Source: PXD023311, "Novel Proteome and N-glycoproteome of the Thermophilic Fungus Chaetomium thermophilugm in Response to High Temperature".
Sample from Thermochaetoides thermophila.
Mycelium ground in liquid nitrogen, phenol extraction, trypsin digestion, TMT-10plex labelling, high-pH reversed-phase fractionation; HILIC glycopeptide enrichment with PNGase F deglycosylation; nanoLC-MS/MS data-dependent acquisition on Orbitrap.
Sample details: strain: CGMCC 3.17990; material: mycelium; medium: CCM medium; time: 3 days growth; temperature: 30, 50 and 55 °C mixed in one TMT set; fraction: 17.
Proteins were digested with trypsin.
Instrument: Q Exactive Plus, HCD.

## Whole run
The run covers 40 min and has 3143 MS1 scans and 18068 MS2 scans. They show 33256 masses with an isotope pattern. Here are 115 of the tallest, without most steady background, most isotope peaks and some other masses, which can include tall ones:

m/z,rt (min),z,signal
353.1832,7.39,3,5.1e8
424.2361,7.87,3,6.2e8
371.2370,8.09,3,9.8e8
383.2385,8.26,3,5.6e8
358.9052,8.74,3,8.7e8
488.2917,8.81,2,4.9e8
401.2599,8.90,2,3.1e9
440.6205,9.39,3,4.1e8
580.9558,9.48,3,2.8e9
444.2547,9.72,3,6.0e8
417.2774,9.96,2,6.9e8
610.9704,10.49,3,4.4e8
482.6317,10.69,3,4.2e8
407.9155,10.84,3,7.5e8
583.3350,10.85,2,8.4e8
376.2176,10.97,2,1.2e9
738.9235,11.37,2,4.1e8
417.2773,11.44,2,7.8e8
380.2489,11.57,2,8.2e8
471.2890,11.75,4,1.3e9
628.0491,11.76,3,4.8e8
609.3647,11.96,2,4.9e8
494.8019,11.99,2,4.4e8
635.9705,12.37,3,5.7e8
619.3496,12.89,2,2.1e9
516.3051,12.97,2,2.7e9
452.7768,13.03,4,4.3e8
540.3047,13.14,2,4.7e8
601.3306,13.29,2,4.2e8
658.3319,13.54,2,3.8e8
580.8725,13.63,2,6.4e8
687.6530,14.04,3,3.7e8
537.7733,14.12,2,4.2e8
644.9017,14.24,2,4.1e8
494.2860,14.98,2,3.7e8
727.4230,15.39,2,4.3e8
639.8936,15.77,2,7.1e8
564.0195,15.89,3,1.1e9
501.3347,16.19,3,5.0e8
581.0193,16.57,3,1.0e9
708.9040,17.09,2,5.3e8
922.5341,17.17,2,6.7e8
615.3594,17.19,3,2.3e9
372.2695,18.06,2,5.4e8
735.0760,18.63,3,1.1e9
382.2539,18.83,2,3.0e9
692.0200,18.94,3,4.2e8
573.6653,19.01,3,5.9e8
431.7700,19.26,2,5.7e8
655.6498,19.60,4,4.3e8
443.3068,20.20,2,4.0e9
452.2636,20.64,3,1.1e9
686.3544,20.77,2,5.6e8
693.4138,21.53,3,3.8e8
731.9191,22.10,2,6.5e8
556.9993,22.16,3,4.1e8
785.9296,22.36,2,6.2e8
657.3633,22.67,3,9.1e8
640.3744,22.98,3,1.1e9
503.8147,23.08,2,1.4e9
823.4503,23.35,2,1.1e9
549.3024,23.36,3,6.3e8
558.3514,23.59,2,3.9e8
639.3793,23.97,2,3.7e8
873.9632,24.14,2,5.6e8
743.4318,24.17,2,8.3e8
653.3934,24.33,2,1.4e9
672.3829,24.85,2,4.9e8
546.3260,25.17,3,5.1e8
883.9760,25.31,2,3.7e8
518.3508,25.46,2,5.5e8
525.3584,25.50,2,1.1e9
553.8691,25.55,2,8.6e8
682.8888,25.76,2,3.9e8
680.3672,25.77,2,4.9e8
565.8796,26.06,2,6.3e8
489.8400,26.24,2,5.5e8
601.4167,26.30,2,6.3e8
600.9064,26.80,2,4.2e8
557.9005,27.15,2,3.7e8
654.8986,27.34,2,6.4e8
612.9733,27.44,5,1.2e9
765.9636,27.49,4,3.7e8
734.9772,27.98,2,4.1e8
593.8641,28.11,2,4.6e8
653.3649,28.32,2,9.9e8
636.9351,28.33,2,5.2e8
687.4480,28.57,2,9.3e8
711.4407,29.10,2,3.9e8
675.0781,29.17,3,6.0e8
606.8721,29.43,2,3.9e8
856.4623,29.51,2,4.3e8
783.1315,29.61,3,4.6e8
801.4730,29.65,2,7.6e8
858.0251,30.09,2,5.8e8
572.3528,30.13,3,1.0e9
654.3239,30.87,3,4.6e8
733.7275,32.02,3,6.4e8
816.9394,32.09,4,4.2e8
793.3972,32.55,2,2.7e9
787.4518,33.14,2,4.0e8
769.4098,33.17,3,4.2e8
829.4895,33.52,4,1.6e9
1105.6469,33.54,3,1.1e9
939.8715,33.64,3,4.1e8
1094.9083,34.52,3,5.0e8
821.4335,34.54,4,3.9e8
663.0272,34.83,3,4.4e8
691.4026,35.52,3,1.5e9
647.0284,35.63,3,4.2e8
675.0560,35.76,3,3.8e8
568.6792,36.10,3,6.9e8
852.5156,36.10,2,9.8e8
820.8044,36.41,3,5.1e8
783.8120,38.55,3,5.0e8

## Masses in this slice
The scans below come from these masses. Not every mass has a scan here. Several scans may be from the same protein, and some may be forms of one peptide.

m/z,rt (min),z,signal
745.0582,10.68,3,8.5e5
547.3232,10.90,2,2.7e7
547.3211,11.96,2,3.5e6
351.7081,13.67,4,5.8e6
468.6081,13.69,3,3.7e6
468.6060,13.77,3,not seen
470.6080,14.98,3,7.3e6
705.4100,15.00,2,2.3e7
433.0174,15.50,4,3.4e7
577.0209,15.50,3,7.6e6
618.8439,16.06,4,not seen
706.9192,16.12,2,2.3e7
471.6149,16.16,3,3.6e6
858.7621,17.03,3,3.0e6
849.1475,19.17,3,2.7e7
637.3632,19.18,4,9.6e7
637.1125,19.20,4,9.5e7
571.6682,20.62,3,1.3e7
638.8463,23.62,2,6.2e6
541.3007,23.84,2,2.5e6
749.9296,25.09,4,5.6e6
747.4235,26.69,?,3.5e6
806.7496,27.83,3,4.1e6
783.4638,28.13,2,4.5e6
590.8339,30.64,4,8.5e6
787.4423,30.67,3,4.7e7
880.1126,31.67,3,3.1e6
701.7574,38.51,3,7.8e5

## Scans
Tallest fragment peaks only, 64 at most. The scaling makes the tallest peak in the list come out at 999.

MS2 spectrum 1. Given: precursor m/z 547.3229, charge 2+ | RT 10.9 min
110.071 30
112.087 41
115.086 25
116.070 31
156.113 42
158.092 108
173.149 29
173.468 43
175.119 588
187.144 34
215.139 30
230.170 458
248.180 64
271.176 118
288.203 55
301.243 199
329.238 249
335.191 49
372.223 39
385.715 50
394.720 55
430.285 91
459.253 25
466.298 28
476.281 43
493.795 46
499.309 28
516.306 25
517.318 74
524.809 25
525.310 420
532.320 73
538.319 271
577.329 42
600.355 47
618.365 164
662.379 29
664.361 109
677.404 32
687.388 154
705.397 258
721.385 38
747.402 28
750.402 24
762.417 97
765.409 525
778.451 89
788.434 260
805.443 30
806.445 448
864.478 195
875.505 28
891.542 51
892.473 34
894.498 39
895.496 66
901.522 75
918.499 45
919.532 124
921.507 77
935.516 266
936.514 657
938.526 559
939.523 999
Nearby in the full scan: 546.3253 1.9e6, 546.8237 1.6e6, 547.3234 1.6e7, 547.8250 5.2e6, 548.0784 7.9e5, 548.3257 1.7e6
Top candidate: (tmt)-VTSTSTLR
Conf.: 0.99
Not ruled out: -
Source protein: ARF GTPase activator-like protein (CTHT_0038820, G0S3T9, Chaetomium thermophilum)
Peaks accounted for:
175.12 → y1
288.20 → y2
476.28 → y4
577.33 → y5
664.36 → y6
765.41 → y7
329.24 → b1
430.29 → b2
517.32 → b3
618.37 → b4
705.40 → b5
806.45 → b6
919.53 → b7
158.09 → y1-NH3
271.18 → y2-NH3
372.22 → y3-NH3
459.25 → y4-NH3
747.40 → y7-H2O
499.31 → b3-H2O
600.36 → b4-H2O
687.39 → b5-H2O
788.43 → b6-H2O
901.52 → b7-H2O
301.24 → a1
677.40 → a5
778.45 → a6
538.32 → parent-H2O^2
187.14 → TL-CO internal
215.14 → TL internal
112.09 → imm R-NH3
230.17 → tag ion

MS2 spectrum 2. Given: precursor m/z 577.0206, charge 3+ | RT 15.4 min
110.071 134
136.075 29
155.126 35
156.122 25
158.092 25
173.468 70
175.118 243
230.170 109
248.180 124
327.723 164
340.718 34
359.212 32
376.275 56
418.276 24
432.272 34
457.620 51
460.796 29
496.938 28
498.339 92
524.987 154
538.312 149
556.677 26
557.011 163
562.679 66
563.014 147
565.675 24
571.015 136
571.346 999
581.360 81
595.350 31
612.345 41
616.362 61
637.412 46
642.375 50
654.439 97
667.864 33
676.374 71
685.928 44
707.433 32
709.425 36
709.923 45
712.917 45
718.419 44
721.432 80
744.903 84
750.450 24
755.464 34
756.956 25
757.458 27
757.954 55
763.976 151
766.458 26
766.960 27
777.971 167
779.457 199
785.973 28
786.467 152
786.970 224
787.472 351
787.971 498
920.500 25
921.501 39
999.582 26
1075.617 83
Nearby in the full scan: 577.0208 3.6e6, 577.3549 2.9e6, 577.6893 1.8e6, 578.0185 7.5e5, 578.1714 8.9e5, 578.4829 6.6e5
Top candidate: (tmt)-EK(tmt)FPDRPLIR
Conf.: 0.99
Not ruled out: -
Source protein: Isopenicillin N synthase-like Fe(2+) 2OG dioxygenase domain-containing protein (CTHT_0021570, G0S3K4, Chaetomium thermophilum)
Peaks accounted for:
175.12 → y1
498.34 → y4
654.44 → y5
327.72 → y5^2
685.93 → y9^2
457.62 → y9^3
359.21 → b1
432.27 → b3^2
1075.62 → b5
538.31 → b5^2
616.36 → b6^2
721.43 → b8^2
777.97 → b9^2
158.09 → y1-NH3
637.41 → y5-NH3
712.92 → b8-NH3^2
571.02 → parent-H2O^3
571.35 → parent-NH3^3
230.17 → tag ion

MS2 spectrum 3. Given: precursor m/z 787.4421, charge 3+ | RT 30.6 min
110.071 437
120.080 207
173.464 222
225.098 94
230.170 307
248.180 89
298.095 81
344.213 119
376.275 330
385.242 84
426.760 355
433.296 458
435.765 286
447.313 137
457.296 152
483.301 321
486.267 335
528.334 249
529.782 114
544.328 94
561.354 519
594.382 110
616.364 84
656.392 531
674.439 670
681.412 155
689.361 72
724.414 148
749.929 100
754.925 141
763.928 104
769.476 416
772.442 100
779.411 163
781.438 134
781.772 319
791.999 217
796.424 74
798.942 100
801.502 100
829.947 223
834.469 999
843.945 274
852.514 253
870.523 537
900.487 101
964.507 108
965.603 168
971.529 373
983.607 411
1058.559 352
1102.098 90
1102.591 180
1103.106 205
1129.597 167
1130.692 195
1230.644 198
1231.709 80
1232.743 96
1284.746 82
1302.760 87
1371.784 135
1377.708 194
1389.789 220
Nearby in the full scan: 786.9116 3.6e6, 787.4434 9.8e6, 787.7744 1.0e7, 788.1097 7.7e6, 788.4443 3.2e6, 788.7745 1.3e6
Top candidate: (tmt)-NLAQITIFTASHC(cam)LQGK(tmt)
Conf.: 0.99
Not ruled out: -
Source protein: Uncharacterized protein (CTHT_0058120, G0SCR1, Chaetomium thermophilum)
Peaks accounted for:
376.28 → y1
433.30 → y2
561.35 → y3
674.44 → y4
834.47 → y5
971.53 → y6
486.27 → y6^2
1058.56 → y7
529.78 → y7^2
1129.60 → y8
1230.64 → y9
1377.71 → y10
689.36 → y10^2
796.42 → y12^2
344.21 → b1
457.30 → b2
528.33 → b3
656.39 → b4
769.48 → b5
870.52 → b6
983.61 → b7
1302.76 → b10
1389.79 → b11
763.93 → b12^2
843.95 → b13^2
900.49 → b14^2
964.51 → b15^2
544.33 → y3-NH3
852.51 → b6-H2O
965.60 → b7-H2O
1284.75 → b10-H2O
1371.78 → b11-H2O
754.93 → b12-H2O^2
781.44 → parent-H2O^3
781.77 → parent-NH3^3
225.10 → SH internal
298.10 → HC(cam) internal
110.07 → imm H
120.08 → imm F
230.17 → tag ion

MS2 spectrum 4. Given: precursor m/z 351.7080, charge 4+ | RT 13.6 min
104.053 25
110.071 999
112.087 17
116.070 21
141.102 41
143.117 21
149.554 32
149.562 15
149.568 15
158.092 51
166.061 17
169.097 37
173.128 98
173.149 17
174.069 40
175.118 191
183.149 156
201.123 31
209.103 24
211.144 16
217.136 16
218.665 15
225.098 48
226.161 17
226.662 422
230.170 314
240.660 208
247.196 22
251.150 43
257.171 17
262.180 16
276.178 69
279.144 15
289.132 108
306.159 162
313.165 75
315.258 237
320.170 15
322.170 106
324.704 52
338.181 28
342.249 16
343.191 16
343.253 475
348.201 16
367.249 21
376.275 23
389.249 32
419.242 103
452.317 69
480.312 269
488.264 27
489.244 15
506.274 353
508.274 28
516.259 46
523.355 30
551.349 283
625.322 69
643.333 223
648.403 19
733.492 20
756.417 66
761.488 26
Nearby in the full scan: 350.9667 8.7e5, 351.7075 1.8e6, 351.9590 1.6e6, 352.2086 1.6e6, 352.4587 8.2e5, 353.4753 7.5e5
Top candidate: (tmt)-LHAPIHSIMR
Conf.: 0.99
Not ruled out: -
Source protein: Uncharacterized protein (CTHT_0058120, G0SCR1, Chaetomium thermophilum)
Peaks accounted for:
175.12 → y1
306.16 → y2
419.24 → y3
506.27 → y4
643.33 → y5
322.17 → y5^2
756.42 → y6
343.25 → b1
480.31 → b2
240.66 → b2^2
551.35 → b3
276.18 → b3^2
648.40 → b4
324.70 → b4^2
761.49 → b5
158.09 → y1-NH3
289.13 → y2-NH3
488.26 → y4-H2O
489.24 → y4-NH3
625.32 → y5-H2O
313.17 → y5-H2O^2
315.26 → a1
452.32 → a2
523.36 → a3
733.49 → a5
141.10 → AP-CO internal
169.10 → AP internal
173.13 → SI-CO internal
183.15 → PI-CO internal
201.12 → SI internal
209.10 → HA internal
211.14 → PI internal
225.10 → HS internal
251.15 → IH internal
320.17 → IHS-H2O internal
338.18 → IHS internal
348.20 → PIH internal
104.05 → imm M
110.07 → imm H
112.09 → imm R-NH3
230.17 → tag ion

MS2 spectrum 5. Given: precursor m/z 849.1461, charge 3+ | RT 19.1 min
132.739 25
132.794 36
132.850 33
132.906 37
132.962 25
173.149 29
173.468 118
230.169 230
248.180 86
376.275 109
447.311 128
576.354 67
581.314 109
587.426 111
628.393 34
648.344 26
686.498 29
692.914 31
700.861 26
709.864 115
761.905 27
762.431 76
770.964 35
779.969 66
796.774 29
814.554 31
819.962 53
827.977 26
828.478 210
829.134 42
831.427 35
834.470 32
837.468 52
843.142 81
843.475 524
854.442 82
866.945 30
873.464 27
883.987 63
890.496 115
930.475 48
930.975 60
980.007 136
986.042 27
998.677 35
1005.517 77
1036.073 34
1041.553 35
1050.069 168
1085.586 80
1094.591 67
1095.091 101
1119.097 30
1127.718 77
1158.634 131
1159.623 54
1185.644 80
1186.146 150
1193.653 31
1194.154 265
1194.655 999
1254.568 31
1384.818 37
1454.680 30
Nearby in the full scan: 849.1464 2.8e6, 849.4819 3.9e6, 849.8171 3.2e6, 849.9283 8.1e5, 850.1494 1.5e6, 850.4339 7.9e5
Top candidate: (tmt)-K(tmt)VQALEQERDQWEAK(tmt)
Conf.: 0.99
Not ruled out: -
Source protein: Putative tropomyosin protein (CTHT_0027890, G0S7E8, Chaetomium thermophilum)
Peaks accounted for:
376.28 → y1
447.31 → y2
576.35 → y3
762.43 → y4
890.50 → y5
1005.52 → y6
581.31 → y7^2
709.86 → y9^2
930.48 → y13^2
980.01 → y14^2
587.43 → b1
686.50 → b2
814.55 → b3
998.68 → b5
1127.72 → b6
628.39 → b7^2
1384.82 → b8
692.91 → b8^2
770.96 → b9^2
828.48 → b10^2
1050.07 → b13^2
1085.59 → b14^2
873.46 → y5-NH3
700.86 → y9-H2O^2
819.96 → b10-NH3^2
883.99 → b11-NH3^2
1041.55 → b13-NH3^2
843.14 → parent-H2O^3
843.48 → parent-NH3^3
230.17 → tag ion
930.98 → y13^2 13C

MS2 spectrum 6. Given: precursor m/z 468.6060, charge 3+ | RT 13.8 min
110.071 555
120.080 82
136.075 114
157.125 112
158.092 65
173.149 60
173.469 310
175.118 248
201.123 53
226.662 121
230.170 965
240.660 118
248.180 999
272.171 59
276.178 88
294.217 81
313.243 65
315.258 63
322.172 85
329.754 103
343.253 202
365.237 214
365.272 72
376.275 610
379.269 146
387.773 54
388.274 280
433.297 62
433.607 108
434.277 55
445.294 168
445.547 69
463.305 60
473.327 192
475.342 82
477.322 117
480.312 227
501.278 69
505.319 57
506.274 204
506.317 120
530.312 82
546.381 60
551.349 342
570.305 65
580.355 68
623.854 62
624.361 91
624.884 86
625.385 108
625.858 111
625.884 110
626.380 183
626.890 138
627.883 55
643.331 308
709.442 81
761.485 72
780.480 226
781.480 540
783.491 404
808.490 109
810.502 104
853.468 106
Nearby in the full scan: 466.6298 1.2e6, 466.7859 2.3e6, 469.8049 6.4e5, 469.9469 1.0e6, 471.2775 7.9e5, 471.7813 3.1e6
Same neutral mass as scan 4, at another charge and at about the same time. Shared peaks include scan 4's b2^2, b3, b3^2, b5, y1, y4, y5 and y5^2.
Top candidate: (tmt)-LHAPIHSIMR
Conf.: 0.90
Not ruled out: -
Source protein: Uncharacterized protein (CTHT_0058120, G0SCR1, Chaetomium thermophilum)
Peaks accounted for:
175.12 → y1
506.27 → y4
643.33 → y5
322.17 → y5^2
853.47 → y7
343.25 → b1
480.31 → b2
240.66 → b2^2
551.35 → b3
276.18 → b3^2
761.49 → b5
158.09 → y1-NH3
315.26 → a1
110.07 → imm H
230.17 → tag ion

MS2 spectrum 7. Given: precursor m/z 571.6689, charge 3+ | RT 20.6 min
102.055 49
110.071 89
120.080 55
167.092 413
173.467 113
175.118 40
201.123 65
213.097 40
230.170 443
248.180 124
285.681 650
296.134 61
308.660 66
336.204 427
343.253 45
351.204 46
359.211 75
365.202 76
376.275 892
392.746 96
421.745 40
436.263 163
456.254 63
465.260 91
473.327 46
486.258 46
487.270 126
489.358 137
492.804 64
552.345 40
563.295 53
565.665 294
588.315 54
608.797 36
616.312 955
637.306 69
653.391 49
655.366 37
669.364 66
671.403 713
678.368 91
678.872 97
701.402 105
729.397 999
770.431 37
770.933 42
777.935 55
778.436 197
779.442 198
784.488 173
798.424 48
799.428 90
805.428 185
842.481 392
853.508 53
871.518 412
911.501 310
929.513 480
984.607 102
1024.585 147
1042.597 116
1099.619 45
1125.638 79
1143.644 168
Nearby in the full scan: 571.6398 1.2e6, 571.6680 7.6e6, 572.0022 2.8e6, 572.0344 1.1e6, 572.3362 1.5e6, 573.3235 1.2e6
Top candidate: (tmt)-EQEIISLTH(cam)K(tmt)
Conf.: 0.90
Not ruled out: -
Source protein: Putative tropomyosin protein (CTHT_0027890, G0S7E8, Chaetomium thermophilum)
Peaks accounted for:
376.28 → y1
285.68 → y2^2
671.40 → y3
336.20 → y3^2
784.49 → y4
392.75 → y4^2
871.52 → y5
436.26 → y5^2
984.61 → y6
492.80 → y6^2
359.21 → b1
487.27 → b2
616.31 → b3
729.40 → b4
842.48 → b5
929.51 → b6
1042.60 → b7
1143.64 → b8
669.36 → b9^2
552.35 → y2-H2O
653.39 → y3-H2O
853.51 → y5-H2O
911.50 → b6-H2O
1024.59 → b7-H2O
1125.64 → b8-H2O
588.32 → a3
701.40 → a4
565.67 → parent-H2O^3
201.12 → IS internal
296.13 → TH(cam) internal
102.06 → imm E
110.07 → imm H
230.17 → tag ion

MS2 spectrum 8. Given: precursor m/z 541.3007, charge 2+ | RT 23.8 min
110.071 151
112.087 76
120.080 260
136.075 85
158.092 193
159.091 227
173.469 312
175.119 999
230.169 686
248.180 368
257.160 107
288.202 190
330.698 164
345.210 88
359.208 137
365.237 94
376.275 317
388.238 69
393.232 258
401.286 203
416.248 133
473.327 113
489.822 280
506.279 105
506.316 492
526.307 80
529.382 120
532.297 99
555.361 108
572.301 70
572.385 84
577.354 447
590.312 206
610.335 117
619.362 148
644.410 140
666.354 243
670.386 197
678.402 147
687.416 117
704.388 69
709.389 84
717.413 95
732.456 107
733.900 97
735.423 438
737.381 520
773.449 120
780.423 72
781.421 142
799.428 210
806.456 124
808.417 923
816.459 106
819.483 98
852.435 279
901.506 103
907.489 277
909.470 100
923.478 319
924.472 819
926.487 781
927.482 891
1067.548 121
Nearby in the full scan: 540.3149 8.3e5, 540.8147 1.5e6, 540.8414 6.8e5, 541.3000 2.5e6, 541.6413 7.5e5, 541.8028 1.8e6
Top candidate: (tmt)-WSSFAVR
Conf.: 0.98
Not ruled out: -
Source protein: Carboxy-cis,cis-muconate cyclase-like protein (CTHT_0043430, G0S8U3, Chaetomium thermophilum)
Peaks accounted for:
175.12 → y1
666.35 → y6
416.25 → b1
590.31 → b3
737.38 → b4
808.42 → b5
907.49 → b6
158.09 → y1-NH3
257.16 → y2-NH3
572.30 → b3-H2O
709.39 → a4
780.42 → a5
532.30 → parent-H2O^2
112.09 → imm R-NH3
120.08 → imm F
159.09 → imm W
230.17 → tag ion

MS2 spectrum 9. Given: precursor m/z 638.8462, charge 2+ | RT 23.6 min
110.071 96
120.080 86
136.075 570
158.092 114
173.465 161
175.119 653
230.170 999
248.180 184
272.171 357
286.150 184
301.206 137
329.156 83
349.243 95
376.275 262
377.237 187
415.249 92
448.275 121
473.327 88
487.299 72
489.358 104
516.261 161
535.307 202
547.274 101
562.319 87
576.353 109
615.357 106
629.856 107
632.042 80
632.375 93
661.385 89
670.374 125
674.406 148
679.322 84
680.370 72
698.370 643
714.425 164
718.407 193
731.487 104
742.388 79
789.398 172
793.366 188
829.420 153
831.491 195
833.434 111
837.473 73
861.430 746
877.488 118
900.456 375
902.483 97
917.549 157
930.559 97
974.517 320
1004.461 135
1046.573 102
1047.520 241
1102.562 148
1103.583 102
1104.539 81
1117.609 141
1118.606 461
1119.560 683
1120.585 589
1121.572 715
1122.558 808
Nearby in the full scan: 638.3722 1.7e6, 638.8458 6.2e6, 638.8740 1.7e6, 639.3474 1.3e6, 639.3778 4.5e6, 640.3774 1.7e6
Top candidate: (tmt)-FASYYLQR
Conf.: 0.99
Not ruled out: -
Source protein: Dolichyl-phosphate-mannose--protein mannosyltransferase (CTHT_0059600, G0SET1, Chaetomium thermophilum)
Peaks accounted for:
175.12 → y1
742.39 → y5
829.42 → y6
900.46 → y7
377.24 → b1
448.28 → b2
535.31 → b3
698.37 → b4
861.43 → b5
974.52 → b6
158.09 → y1-NH3
286.15 → y2-NH3
349.24 → a1
670.37 → a4
833.43 → a5
120.08 → imm F
136.08 → imm Y
230.17 → tag ion

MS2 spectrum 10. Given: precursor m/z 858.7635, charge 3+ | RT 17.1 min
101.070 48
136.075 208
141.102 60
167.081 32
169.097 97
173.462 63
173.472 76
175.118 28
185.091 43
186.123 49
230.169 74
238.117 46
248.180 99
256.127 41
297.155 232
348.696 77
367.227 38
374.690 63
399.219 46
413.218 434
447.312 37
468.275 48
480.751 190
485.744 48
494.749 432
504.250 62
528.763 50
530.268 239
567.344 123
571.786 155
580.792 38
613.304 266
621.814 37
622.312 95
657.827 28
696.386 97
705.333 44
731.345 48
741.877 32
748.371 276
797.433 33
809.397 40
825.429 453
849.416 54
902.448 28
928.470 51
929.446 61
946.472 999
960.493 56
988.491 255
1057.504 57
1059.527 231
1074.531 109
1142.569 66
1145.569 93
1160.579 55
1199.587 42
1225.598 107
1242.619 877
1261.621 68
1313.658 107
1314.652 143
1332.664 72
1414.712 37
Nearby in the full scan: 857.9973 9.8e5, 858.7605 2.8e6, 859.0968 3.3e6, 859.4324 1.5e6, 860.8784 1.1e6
Top candidate: (tmt)-HTVEEYATTAPAQPTPFSQNR
Conf.: 0.99
Not ruled out: -
Source protein: Chromatin modification-related protein (CTHT_0006750, G0RYH9, Chaetomium thermophilum)
Peaks accounted for:
175.12 → y1
504.25 → y4
748.37 → y6
374.69 → y6^2
849.42 → y7
946.47 → y8
1074.53 → y9
1145.57 → y10
1242.62 → y11
621.81 → y11^2
1313.66 → y12
1414.71 → y13
367.23 → b1
468.28 → b2
567.34 → b3
696.39 → b4
348.70 → b4^2
825.43 → b5
413.22 → b5^2
988.49 → b6
494.75 → b6^2
1059.53 → b7
530.27 → b7^2
1160.58 → b8
580.79 → b8^2
1261.62 → b9
1332.66 → b10
731.35 → y6-NH3
928.47 → y8-H2O
929.45 → y8-NH3
1057.50 → y9-NH3
528.76 → y9-H2O^2
1225.60 → y11-NH3
613.30 → y11-NH3^2
485.74 → b6-H2O^2
1142.57 → b8-H2O
571.79 → b8-H2O^2
622.31 → b9-H2O^2
1314.65 → b10-H2O
657.83 → b10-H2O^2
741.88 → b12-H2O^2
797.43 → a5
960.49 → a6
141.10 → AP-CO internal
169.10 → AP internal
297.16 → PAQ internal
101.07 → imm Q
136.08 → imm Y
230.17 → tag ion

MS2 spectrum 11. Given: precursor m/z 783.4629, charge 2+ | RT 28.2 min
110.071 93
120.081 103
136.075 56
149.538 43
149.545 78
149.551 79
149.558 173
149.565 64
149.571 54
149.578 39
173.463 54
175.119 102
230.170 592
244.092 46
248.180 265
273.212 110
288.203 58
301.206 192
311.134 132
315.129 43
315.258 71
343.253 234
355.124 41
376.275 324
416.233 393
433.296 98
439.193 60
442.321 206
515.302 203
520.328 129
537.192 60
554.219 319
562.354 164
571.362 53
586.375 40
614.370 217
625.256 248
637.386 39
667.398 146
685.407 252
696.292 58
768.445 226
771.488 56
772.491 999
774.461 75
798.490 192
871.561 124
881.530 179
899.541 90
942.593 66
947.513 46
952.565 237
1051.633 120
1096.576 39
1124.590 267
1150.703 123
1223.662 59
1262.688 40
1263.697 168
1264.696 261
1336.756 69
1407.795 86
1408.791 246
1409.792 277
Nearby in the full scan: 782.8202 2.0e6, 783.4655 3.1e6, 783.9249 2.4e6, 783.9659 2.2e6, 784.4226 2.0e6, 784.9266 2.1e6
Top candidate: (tmt)-ADVVALTFSGK(tmt)
Conf.: 0.90
Not ruled out: -
Source protein: Carboxy-cis,cis-muconate cyclase-like protein (CTHT_0043430, G0S8U3, Chaetomium thermophilum)
Peaks accounted for:
376.28 → y1
433.30 → y2
520.33 → y3
667.40 → y4
768.45 → y5
881.53 → y6
952.57 → y7
1051.63 → y8
1150.70 → y9
301.21 → b1
416.23 → b2
515.30 → b3
614.37 → b4
685.41 → b5
798.49 → b6
899.54 → b7
273.21 → a1
586.38 → a4
774.46 → parent-H2O^2
120.08 → imm F
230.17 → tag ion

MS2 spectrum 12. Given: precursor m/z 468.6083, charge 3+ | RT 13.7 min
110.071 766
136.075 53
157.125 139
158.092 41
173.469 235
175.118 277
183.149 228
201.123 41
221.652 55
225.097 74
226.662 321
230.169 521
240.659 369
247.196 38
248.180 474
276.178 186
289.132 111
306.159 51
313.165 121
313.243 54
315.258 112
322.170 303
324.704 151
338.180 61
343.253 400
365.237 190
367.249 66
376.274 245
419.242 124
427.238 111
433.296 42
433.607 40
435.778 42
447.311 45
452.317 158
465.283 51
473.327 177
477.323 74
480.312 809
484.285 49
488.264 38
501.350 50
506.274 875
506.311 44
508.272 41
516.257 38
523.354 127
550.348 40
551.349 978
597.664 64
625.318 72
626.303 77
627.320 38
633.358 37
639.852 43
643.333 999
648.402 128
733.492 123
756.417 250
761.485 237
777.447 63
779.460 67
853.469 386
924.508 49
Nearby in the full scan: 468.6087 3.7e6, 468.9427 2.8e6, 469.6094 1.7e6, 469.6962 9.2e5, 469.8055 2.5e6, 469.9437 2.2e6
Same neutral mass as scan 4, in a different charge state and at about the same time. Shared peaks include that scan's b5, y1, y2, y3, y4, y5, y5^2 and y6.
Top candidate: (tmt)-LHAPIHSIMR
Conf.: 0.99
Not ruled out: -
Source protein: Uncharacterized protein (CTHT_0058120, G0SCR1, Chaetomium thermophilum)
Peaks accounted for:
175.12 → y1
306.16 → y2
419.24 → y3
506.27 → y4
643.33 → y5
322.17 → y5^2
756.42 → y6
853.47 → y7
427.24 → y7^2
924.51 → y8
343.25 → b1
480.31 → b2
240.66 → b2^2
551.35 → b3
276.18 → b3^2
648.40 → b4
324.70 → b4^2
761.49 → b5
158.09 → y1-NH3
289.13 → y2-NH3
488.26 → y4-H2O
625.32 → y5-H2O
626.30 → y5-NH3
313.17 → y5-H2O^2
484.29 → b7-H2O^2
315.26 → a1
452.32 → a2
523.35 → a3
733.49 → a5
201.12 → SI internal
225.10 → HS internal
338.18 → IHS internal
110.07 → imm H
230.17 → tag ion

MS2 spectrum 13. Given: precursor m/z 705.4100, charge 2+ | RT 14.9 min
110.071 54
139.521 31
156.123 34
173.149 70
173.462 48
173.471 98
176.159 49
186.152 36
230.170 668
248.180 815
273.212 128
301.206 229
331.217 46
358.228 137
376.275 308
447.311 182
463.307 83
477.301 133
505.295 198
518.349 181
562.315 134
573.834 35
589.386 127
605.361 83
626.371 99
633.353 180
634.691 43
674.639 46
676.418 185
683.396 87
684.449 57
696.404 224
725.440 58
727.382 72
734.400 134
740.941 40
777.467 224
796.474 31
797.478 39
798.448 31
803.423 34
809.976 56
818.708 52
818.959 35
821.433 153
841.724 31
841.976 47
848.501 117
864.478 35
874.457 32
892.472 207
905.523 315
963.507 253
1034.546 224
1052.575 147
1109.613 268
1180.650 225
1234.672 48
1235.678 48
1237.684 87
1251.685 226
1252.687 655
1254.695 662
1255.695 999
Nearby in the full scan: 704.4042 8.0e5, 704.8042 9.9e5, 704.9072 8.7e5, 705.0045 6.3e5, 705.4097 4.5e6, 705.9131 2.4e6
Top candidate: (tmt)-AGFGATSAAAK(tmt)
Conf.: 0.99
Not ruled out: -
Source protein: ARF GTPase activator-like protein (CTHT_0038820, G0S3T9, Chaetomium thermophilum)
Peaks accounted for:
376.28 → y1
447.31 → y2
518.35 → y3
589.39 → y4
676.42 → y5
777.47 → y6
848.50 → y7
905.52 → y8
1109.61 → y10
301.21 → b1
358.23 → b2
505.30 → b3
562.32 → b4
633.35 → b5
734.40 → b6
821.43 → b7
892.47 → b8
963.51 → b9
1034.55 → b10
803.42 → b7-H2O
874.46 → b8-H2O
273.21 → a1
477.30 → a3
605.36 → a5
864.48 → a8
696.40 → parent-H2O^2
230.17 → tag ion

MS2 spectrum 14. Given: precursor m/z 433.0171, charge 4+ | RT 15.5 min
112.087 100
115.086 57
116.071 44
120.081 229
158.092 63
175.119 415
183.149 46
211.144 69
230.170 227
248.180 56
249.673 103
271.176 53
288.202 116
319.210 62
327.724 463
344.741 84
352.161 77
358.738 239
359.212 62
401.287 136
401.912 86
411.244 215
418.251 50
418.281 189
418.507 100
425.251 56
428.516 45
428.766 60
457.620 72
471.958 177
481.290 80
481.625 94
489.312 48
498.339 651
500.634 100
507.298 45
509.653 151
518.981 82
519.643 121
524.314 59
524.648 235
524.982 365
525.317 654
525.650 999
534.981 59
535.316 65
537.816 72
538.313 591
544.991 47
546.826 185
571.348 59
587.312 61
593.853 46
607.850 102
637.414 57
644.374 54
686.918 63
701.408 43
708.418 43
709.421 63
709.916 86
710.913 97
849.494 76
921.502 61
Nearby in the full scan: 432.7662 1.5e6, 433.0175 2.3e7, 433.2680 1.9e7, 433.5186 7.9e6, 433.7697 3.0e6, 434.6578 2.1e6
Same neutral mass as scan 2, at another charge and at about the same time. The peaks in common include that scan's b1, b5^2, y1, y4, y5^2 and y9^3.
Top candidate: (tmt)-EK(tmt)FPDRPLIR
Conf.: 0.99
Not ruled out: -
Source protein: Isopenicillin N synthase-like Fe(2+) 2OG dioxygenase domain-containing protein (CTHT_0021570, G0S3K4, Chaetomium thermophilum)
Peaks accounted for:
175.12 → y1
288.20 → y2
401.29 → y3
498.34 → y4
249.67 → y4^2
327.72 → y5^2
507.30 → y8^2
457.62 → y9^3
359.21 → b1
358.74 → b2^2
538.31 → b5^2
411.24 → b6^3
481.29 → b8^3
518.98 → b9^3
158.09 → y1-NH3
271.18 → y2-NH3
637.41 → y5-NH3
319.21 → y5-NH3^2
849.49 → y7-NH3
425.25 → y7-NH3^2
607.85 → b6-NH3^2
428.52 → parent-H2O^4
428.77 → parent-NH3^4
183.15 → PL-CO internal
211.14 → PL internal
112.09 → imm R-NH3
120.08 → imm F
230.17 → tag ion
481.63 → b8^3 13C

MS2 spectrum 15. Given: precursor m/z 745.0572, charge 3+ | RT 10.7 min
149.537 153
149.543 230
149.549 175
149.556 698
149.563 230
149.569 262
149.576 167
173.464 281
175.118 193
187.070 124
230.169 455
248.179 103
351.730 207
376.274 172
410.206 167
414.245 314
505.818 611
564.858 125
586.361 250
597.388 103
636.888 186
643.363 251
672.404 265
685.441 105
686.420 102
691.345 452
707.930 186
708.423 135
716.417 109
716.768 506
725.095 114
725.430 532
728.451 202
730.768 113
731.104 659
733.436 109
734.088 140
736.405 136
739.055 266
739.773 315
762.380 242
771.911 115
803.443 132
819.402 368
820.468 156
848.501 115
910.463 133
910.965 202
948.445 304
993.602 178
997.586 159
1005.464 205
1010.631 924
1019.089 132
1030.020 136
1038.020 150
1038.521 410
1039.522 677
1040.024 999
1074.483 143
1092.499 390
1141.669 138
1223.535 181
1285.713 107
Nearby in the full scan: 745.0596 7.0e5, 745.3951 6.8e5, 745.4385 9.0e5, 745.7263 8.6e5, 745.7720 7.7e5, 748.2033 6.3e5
Top candidate: (tmt)-SASSEAGEGSMPAAK(tmt)PAAR
Conf.: 0.99
Not ruled out: -
Source protein: ARF GTPase activator-like protein (CTHT_0038820, G0S3T9, Chaetomium thermophilum)
Peaks accounted for:
175.12 → y1
414.25 → y4
1010.63 → y8
505.82 → y8^2
1141.67 → y9
1285.71 → y11
643.36 → y11^2
771.91 → y14^2
691.35 → b5
762.38 → b6
819.40 → b7
948.45 → b8
1005.46 → b9
1092.50 → b10
1223.54 → b11
910.46 → b15^2
1030.02 → b18^2
993.60 → y8-NH3
1074.48 → b10-H2O
739.06 → parent-H2O^3
597.39 → PAAK(tmt) internal
230.17 → tag ion
910.97 → b15^2 13C

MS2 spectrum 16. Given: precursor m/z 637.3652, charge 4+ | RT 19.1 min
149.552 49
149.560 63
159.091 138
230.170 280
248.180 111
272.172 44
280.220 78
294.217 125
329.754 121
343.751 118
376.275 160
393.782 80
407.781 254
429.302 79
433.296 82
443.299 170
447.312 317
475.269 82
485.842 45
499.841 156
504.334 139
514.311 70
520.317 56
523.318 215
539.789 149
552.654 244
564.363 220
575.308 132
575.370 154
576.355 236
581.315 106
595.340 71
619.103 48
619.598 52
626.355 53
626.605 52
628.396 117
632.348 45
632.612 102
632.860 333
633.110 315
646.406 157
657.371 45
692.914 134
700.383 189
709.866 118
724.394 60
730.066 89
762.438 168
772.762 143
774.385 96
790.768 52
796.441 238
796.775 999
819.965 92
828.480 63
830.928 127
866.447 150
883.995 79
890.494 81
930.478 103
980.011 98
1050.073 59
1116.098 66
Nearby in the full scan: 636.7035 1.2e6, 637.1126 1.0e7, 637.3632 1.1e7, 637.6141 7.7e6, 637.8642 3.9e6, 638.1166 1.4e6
Top candidate: (tmt)-K(tmt)VQALEQERDQWEAK(tmt) picked at isotope +1
Conf.: 0.99
Not ruled out: -
Source protein: Putative tropomyosin protein (CTHT_0027890, G0S7E8, Chaetomium thermophilum)
Peaks accounted for:
376.28 → y1
447.31 → y2
576.36 → y3
762.44 → y4
890.49 → y5
581.32 → y7^2
709.87 → y9^2
774.39 → y10^2
830.93 → y11^2
866.45 → y12^2
930.48 → y13^2
980.01 → y14^2
294.22 → b1^2
343.75 → b2^2
407.78 → b3^2
443.30 → b4^2
499.84 → b5^2
564.36 → b6^2
628.40 → b7^2
692.91 → b8^2
514.31 → b9^3
828.48 → b10^2
552.65 → b10^3
595.34 → b11^3
657.37 → b12^3
1050.07 → b13^2
700.38 → b13^3
429.30 → y2-H2O
819.97 → b10-NH3^2
884.00 → b11-NH3^2
632.61 → parent-H2O^4
632.86 → parent-NH3^4
159.09 → imm W
230.17 → tag ion
633.11 → parent-NH3^4 13C

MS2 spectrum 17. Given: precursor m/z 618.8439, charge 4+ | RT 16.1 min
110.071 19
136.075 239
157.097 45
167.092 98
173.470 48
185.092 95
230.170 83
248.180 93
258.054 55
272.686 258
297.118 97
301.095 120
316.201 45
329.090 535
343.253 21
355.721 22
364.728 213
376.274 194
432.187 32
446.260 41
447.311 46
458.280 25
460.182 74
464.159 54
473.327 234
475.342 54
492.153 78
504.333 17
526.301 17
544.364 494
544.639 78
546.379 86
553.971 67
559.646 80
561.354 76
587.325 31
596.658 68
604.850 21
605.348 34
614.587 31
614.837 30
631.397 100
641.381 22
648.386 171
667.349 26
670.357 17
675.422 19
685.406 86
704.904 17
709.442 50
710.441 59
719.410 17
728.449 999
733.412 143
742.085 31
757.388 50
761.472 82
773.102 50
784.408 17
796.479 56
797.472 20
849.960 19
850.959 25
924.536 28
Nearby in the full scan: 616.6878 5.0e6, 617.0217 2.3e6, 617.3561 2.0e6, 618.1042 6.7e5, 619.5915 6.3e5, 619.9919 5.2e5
Top candidate: (tmt)-LAPSERPLDISGH(cam)QPDPK(tmt)
Conf.: 0.35
Not ruled out: -
Source protein: Isopenicillin N synthase-like Fe(2+) 2OG dioxygenase domain-containing protein (CTHT_0021570, G0S3K4, Chaetomium thermophilum), if the peptide is right
Peaks accounted for:
376.27 → y1
473.33 → y2
685.41 → y4
343.25 → b1
604.85 → b9^2
704.90 → b11^2
733.41 → b12^2
553.97 → b13^3
596.66 → b14^3
667.35 → b16^3
614.59 → parent-NH3^4
110.07 → imm H
230.17 → tag ion
614.84 → parent-NH3^4 13C

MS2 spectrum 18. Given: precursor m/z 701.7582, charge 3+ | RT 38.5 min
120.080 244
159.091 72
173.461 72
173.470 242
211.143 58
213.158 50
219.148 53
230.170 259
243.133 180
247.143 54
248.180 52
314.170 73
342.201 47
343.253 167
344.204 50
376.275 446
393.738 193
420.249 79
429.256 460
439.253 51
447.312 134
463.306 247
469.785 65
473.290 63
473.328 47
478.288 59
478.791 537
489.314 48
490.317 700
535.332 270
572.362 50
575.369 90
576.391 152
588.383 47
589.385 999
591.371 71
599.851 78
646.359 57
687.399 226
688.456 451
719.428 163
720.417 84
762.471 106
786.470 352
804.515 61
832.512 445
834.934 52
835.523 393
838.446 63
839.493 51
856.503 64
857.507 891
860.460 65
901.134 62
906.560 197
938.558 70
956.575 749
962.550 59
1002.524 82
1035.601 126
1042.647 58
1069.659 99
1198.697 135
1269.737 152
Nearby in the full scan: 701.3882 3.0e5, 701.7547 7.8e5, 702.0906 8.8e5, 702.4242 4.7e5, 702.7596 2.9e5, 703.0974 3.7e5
Top candidate: (tmt)-TLAFGIPIVEAWLSK(tmt)
Conf.: 0.90
Not ruled out: -
Source protein: ATP-dependent RNA helicase-like protein (CTHT_0040930, G0SA42, Chaetomium thermophilum)
Peaks accounted for:
376.28 → y1
463.31 → y2
576.39 → y3
762.47 → y4
962.55 → y6
719.43 → b5
832.51 → b6
1042.65 → b8
804.52 → a6
120.08 → imm F
159.09 → imm W
230.17 → tag ion

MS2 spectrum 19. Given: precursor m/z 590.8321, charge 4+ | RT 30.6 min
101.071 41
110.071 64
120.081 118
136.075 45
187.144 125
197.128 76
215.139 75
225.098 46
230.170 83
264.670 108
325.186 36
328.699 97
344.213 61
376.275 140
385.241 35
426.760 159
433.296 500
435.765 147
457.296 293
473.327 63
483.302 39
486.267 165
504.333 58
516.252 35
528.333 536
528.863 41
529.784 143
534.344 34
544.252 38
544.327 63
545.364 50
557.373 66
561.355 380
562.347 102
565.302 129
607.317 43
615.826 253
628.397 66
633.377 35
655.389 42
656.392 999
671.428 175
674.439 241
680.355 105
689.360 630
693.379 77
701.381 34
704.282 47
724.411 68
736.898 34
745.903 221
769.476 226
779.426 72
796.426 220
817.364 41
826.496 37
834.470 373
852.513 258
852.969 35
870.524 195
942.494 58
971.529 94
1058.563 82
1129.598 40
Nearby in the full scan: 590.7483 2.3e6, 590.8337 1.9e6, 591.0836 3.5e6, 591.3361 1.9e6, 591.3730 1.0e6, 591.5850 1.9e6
The same neutral mass as scan 3, at another charge and at about the same time. The peaks in common include scan 3's y5, y6, y6^2, y7, y7^2, y8, y10^2 and y12^2.
Top candidate: (tmt)-NLAQITIFTASHC(cam)LQGK(tmt)
Conf.: 0.99
Not ruled out: -
Source protein: Uncharacterized protein (CTHT_0058120, G0SCR1, Chaetomium thermophilum)
Peaks accounted for:
376.28 → y1
433.30 → y2
561.36 → y3
674.44 → y4
834.47 → y5
971.53 → y6
486.27 → y6^2
1058.56 → y7
529.78 → y7^2
1129.60 → y8
565.30 → y8^2
615.83 → y9^2
689.36 → y10^2
745.90 → y11^2
796.43 → y12^2
852.97 → y13^2
344.21 → b1
457.30 → b2
528.33 → b3
656.39 → b4
769.48 → b5
870.52 → b6
544.33 → y3-NH3
607.32 → y9-NH3^2
680.36 → y10-H2O^2
736.90 → y11-H2O^2
852.51 → b6-H2O
628.40 → a4
187.14 → IT-CO internal
197.13 → IT-H2O internal
215.14 → IT internal
225.10 → SH internal
101.07 → imm Q
110.07 → imm H
120.08 → imm F
230.17 → tag ion

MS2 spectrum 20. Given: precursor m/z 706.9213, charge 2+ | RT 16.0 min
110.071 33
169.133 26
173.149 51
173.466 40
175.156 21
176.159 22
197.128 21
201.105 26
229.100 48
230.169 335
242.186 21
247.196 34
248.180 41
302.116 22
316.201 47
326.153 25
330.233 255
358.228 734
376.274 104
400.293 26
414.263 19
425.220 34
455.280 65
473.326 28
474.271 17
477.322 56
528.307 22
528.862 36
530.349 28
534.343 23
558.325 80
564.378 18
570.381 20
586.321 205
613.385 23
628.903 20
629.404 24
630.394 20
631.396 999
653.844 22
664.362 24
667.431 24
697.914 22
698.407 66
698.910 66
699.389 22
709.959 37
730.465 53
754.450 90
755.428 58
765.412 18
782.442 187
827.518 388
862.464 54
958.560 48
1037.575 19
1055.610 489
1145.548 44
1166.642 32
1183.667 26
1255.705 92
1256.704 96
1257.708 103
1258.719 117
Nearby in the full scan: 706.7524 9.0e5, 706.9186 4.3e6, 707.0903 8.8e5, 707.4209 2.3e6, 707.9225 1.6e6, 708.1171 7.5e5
Top candidate: (tmt)-QPMPVPGTK(tmt)
Conf.: 0.99
Not ruled out: -
Source protein: Uncharacterized protein (CTHT_0058120, G0SCR1, Chaetomium thermophilum)
Peaks accounted for:
376.27 → y1
477.32 → y2
534.34 → y3
631.40 → y4
316.20 → y4^2
730.47 → y5
827.52 → y6
414.26 → y6^2
958.56 → y7
1055.61 → y8
528.31 → y8^2
358.23 → b1
455.28 → b2
586.32 → b3
782.44 → b5
613.39 → y4-H2O
765.41 → b5-NH3
862.46 → b6-NH3
330.23 → a1
558.33 → a3
754.45 → a5
697.91 → parent-H2O^2
698.41 → parent-NH3^2
169.13 → PV-CO internal
197.13 → PV internal
201.11 → PM-CO internal
229.10 → PM internal
326.15 → PMP internal
425.22 → PMPV internal
230.17 → tag ion
698.91 → parent-NH3^2 13C

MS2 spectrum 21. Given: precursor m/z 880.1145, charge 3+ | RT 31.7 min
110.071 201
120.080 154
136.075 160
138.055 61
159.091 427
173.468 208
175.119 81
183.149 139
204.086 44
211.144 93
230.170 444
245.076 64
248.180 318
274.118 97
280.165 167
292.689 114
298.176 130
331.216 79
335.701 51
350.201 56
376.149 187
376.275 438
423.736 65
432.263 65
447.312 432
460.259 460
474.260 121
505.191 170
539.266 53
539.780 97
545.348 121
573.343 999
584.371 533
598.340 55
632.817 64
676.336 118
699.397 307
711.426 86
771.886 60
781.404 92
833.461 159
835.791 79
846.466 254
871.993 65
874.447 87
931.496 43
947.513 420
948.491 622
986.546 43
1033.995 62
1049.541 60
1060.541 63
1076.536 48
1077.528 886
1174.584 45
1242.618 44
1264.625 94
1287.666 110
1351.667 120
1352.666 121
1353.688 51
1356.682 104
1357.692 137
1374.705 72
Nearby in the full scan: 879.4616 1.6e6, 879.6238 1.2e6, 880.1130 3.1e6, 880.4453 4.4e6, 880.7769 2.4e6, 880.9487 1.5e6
Top candidate: (tmt)-TEIPYDEPISWMTFDHAK(tmt)
Conf.: 0.99
Not ruled out: -
Source protein: Carboxy-cis,cis-muconate cyclase-like protein (CTHT_0043430, G0S8U3, Chaetomium thermophilum)
Peaks accounted for:
376.28 → y1
447.31 → y2
584.37 → y3
292.69 → y3^2
699.40 → y4
350.20 → y4^2
846.47 → y5
423.74 → y5^2
947.51 → y6
474.26 → y6^2
539.78 → y7^2
1264.63 → y8
632.82 → y8^2
1351.67 → y9
676.34 → y9^2
781.40 → y11^2
331.22 → b1
460.26 → b2
573.34 → b3
833.46 → b5
948.49 → b6
1077.53 → b7
1174.58 → b8
1287.67 → b9
1374.71 → b10
1060.54 → y7-H2O
1356.68 → b10-H2O
432.26 → a2
545.35 → a3
183.15 → IP-CO internal
211.14 → IP internal
245.08 → DE internal
274.12 → SW internal
280.17 → PIS-H2O internal
298.18 → PIS internal
376.15 → PYD internal
505.19 → PYDE internal
110.07 → imm H
120.08 → imm F
136.08 → imm Y
159.09 → imm W
230.17 → tag ion
1352.67 → y9 13C
1357.69 → b10-H2O 13C

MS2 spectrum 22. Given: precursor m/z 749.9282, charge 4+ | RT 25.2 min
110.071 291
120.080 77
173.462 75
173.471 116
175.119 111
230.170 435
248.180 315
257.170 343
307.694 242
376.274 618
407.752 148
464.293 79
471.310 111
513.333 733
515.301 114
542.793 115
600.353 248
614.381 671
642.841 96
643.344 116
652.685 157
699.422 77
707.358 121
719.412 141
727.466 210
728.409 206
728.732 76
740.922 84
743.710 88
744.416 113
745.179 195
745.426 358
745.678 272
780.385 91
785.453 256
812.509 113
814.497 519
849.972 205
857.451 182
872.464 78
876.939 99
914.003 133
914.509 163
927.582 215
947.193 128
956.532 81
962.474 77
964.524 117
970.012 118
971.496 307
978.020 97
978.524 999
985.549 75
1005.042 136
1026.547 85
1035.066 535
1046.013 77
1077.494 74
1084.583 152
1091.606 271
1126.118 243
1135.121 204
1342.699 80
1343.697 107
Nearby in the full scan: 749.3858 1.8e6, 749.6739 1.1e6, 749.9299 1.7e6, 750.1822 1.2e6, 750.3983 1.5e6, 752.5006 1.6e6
Top candidate: (tmt)-QLEQENLQK(tmt)EQEIISLTHK(tmt) picked at isotope +1
Conf.: 0.99
Not ruled out: -
Source protein: Putative tropomyosin protein (CTHT_0027890, G0S7E8, Chaetomium thermophilum)
Peaks accounted for:
376.27 → y1
513.33 → y2
257.17 → y2^2
614.38 → y3
307.69 → y3^2
727.47 → y4
814.50 → y5
407.75 → y5^2
927.58 → y6
464.29 → y6^2
471.31 → b2
600.35 → b3
728.41 → b4
857.45 → b5
971.50 → b6
1084.58 → b7
785.45 → b9^2
849.97 → b10^2
914.00 → b11^2
978.52 → b12^2
1035.07 → b13^2
1091.61 → b14^2
1135.12 → b15^2
970.01 → b12-NH3^2
1026.55 → b13-NH3^2
1126.12 → b15-H2O^2
745.18 → parent-H2O^4
745.43 → parent-NH3^4
110.07 → imm H
230.17 → tag ion
745.68 → parent-NH3^4 13C
914.51 → b11^2 13C

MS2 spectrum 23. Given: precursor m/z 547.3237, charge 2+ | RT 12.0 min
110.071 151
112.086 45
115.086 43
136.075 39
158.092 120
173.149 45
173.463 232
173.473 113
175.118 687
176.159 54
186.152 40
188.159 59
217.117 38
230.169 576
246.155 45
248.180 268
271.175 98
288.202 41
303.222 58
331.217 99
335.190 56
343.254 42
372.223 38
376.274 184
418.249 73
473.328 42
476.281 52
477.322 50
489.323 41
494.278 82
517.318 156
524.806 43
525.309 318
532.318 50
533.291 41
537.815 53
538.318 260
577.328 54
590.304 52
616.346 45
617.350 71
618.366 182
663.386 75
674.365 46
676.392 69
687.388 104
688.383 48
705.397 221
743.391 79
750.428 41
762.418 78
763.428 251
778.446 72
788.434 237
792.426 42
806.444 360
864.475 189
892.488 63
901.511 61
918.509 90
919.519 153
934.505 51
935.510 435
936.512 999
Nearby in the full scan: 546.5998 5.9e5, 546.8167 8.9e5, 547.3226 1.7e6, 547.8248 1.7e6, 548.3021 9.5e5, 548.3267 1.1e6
Same precursor as scan 1. Shared peaks include that scan's b4, b5, b6, b7, y1, y2, y4 and y5.
Top candidate: (tmt)-VTSTSTLR
Conf.: 0.60
Not ruled out: (tmt)-TVSTSTLR (confidence 0.30)
Source protein: ARF GTPase activator-like protein (CTHT_0038820, G0S3T9, Chaetomium thermophilum), if the peptide is right
Peaks accounted for under the best match:
175.12 → y1
288.20 → y2
476.28 → y4
577.33 → y5
517.32 → b3
618.37 → b4
705.40 → b5
806.44 → b6
919.52 → b7
158.09 → y1-NH3
271.18 → y2-NH3
372.22 → y3-NH3
687.39 → b5-H2O
788.43 → b6-H2O
901.51 → b7-H2O
489.32 → a3
778.45 → a6
538.32 → parent-H2O^2
112.09 → imm R-NH3
230.17 → tag ion

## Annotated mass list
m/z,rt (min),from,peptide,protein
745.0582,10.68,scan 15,(tmt)-SASSEAGEGSMPAAK(tmt)PAAR,ARF GTPase activator-like protein (G0S3T9)
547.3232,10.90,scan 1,(tmt)-VTSTSTLR,ARF GTPase activator-like protein (G0S3T9)
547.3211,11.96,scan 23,(tmt)-VTSTSTLR (uncertain),"ARF GTPase activator-like protein (G0S3T9), if the peptide is right"
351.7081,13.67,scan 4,(tmt)-LHAPIHSIMR,Uncharacterized protein (G0SCR1)
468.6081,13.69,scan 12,(tmt)-LHAPIHSIMR,Uncharacterized protein (G0SCR1)
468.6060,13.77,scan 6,(tmt)-LHAPIHSIMR,Uncharacterized protein (G0SCR1)
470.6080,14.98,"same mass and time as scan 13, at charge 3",(tmt)-AGFGATSAAAK(tmt),ARF GTPase activator-like protein (G0S3T9)
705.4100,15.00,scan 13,(tmt)-AGFGATSAAAK(tmt),ARF GTPase activator-like protein (G0S3T9)
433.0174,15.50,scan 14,(tmt)-EK(tmt)FPDRPLIR,Isopenicillin N synthase-like Fe(2+) 2OG dioxygenase domain-containing protein (G0S3K4)
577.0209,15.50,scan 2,(tmt)-EK(tmt)FPDRPLIR,Isopenicillin N synthase-like Fe(2+) 2OG dioxygenase domain-containing protein (G0S3K4)
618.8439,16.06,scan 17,(tmt)-LAPSERPLDISGH(cam)QPDPK(tmt) (only a guess),"Isopenicillin N synthase-like Fe(2+) 2OG dioxygenase domain-containing protein (G0S3K4), if the peptide is right"
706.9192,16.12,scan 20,(tmt)-QPMPVPGTK(tmt),Uncharacterized protein (G0SCR1)
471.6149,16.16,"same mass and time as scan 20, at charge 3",(tmt)-QPMPVPGTK(tmt),Uncharacterized protein (G0SCR1)
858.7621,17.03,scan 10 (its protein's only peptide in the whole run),(tmt)-HTVEEYATTAPAQPTPFSQNR,Chromatin modification-related protein (G0RYH9) (rests on one peptide)
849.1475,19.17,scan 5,(tmt)-K(tmt)VQALEQERDQWEAK(tmt),Putative tropomyosin protein (G0S7E8)
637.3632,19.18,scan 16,(tmt)-K(tmt)VQALEQERDQWEAK(tmt) picked at isotope +1,Putative tropomyosin protein (G0S7E8)
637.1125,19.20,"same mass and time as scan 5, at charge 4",(tmt)-K(tmt)VQALEQERDQWEAK(tmt),Putative tropomyosin protein (G0S7E8)
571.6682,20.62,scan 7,(tmt)-EQEIISLTH(cam)K(tmt),Putative tropomyosin protein (G0S7E8)
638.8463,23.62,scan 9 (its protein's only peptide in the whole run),(tmt)-FASYYLQR,Dolichyl-phosphate-mannose--protein mannosyltransferase (G0SET1) (rests on one peptide)
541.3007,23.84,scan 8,(tmt)-WSSFAVR,"Carboxy-cis,cis-muconate cyclase-like protein (G0S8U3)"
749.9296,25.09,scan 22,(tmt)-QLEQENLQK(tmt)EQEIISLTHK(tmt) picked at isotope +1,Putative tropomyosin protein (G0S7E8)
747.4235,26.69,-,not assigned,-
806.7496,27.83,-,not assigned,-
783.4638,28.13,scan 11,(tmt)-ADVVALTFSGK(tmt),"Carboxy-cis,cis-muconate cyclase-like protein (G0S8U3)"
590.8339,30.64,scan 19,(tmt)-NLAQITIFTASHC(cam)LQGK(tmt),Uncharacterized protein (G0SCR1)
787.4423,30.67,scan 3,(tmt)-NLAQITIFTASHC(cam)LQGK(tmt),Uncharacterized protein (G0SCR1)
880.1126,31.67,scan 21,(tmt)-TEIPYDEPISWMTFDHAK(tmt),"Carboxy-cis,cis-muconate cyclase-like protein (G0S8U3)"
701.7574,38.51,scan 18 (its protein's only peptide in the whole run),(tmt)-TLAFGIPIVEAWLSK(tmt),ATP-dependent RNA helicase-like protein (G0SA42) (rests on one peptide)

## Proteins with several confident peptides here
- Scans 1, 13 and 15: 3 peptides of ARF GTPase activator-like protein (CTHT_0038820, G0S3T9, Chaetomium thermophilum). These scans cover residues 208-234 and 323-333 of its 494 residues. Scan 23 may belong here too.
- Scans 3, 4, 6, 12, 19 and 20: 3 peptides of Uncharacterized protein (CTHT_0058120, G0SCR1, Chaetomium thermophilum). These scans cover residues 258-274, 434-443 and 447-455 of its 594 residues.
- Scans 5, 7, 16 and 22: 3 peptides of Putative tropomyosin protein (CTHT_0027890, G0S7E8, Chaetomium thermophilum). These scans cover residues 31-49 and 122-136 of its 161 residues.
- Scans 8, 11 and 21: 3 peptides of Carboxy-cis,cis-muconate cyclase-like protein (CTHT_0043430, G0S8U3, Chaetomium thermophilum). These scans cover residues 35-52, 63-69 and 258-268 of its 366 residues.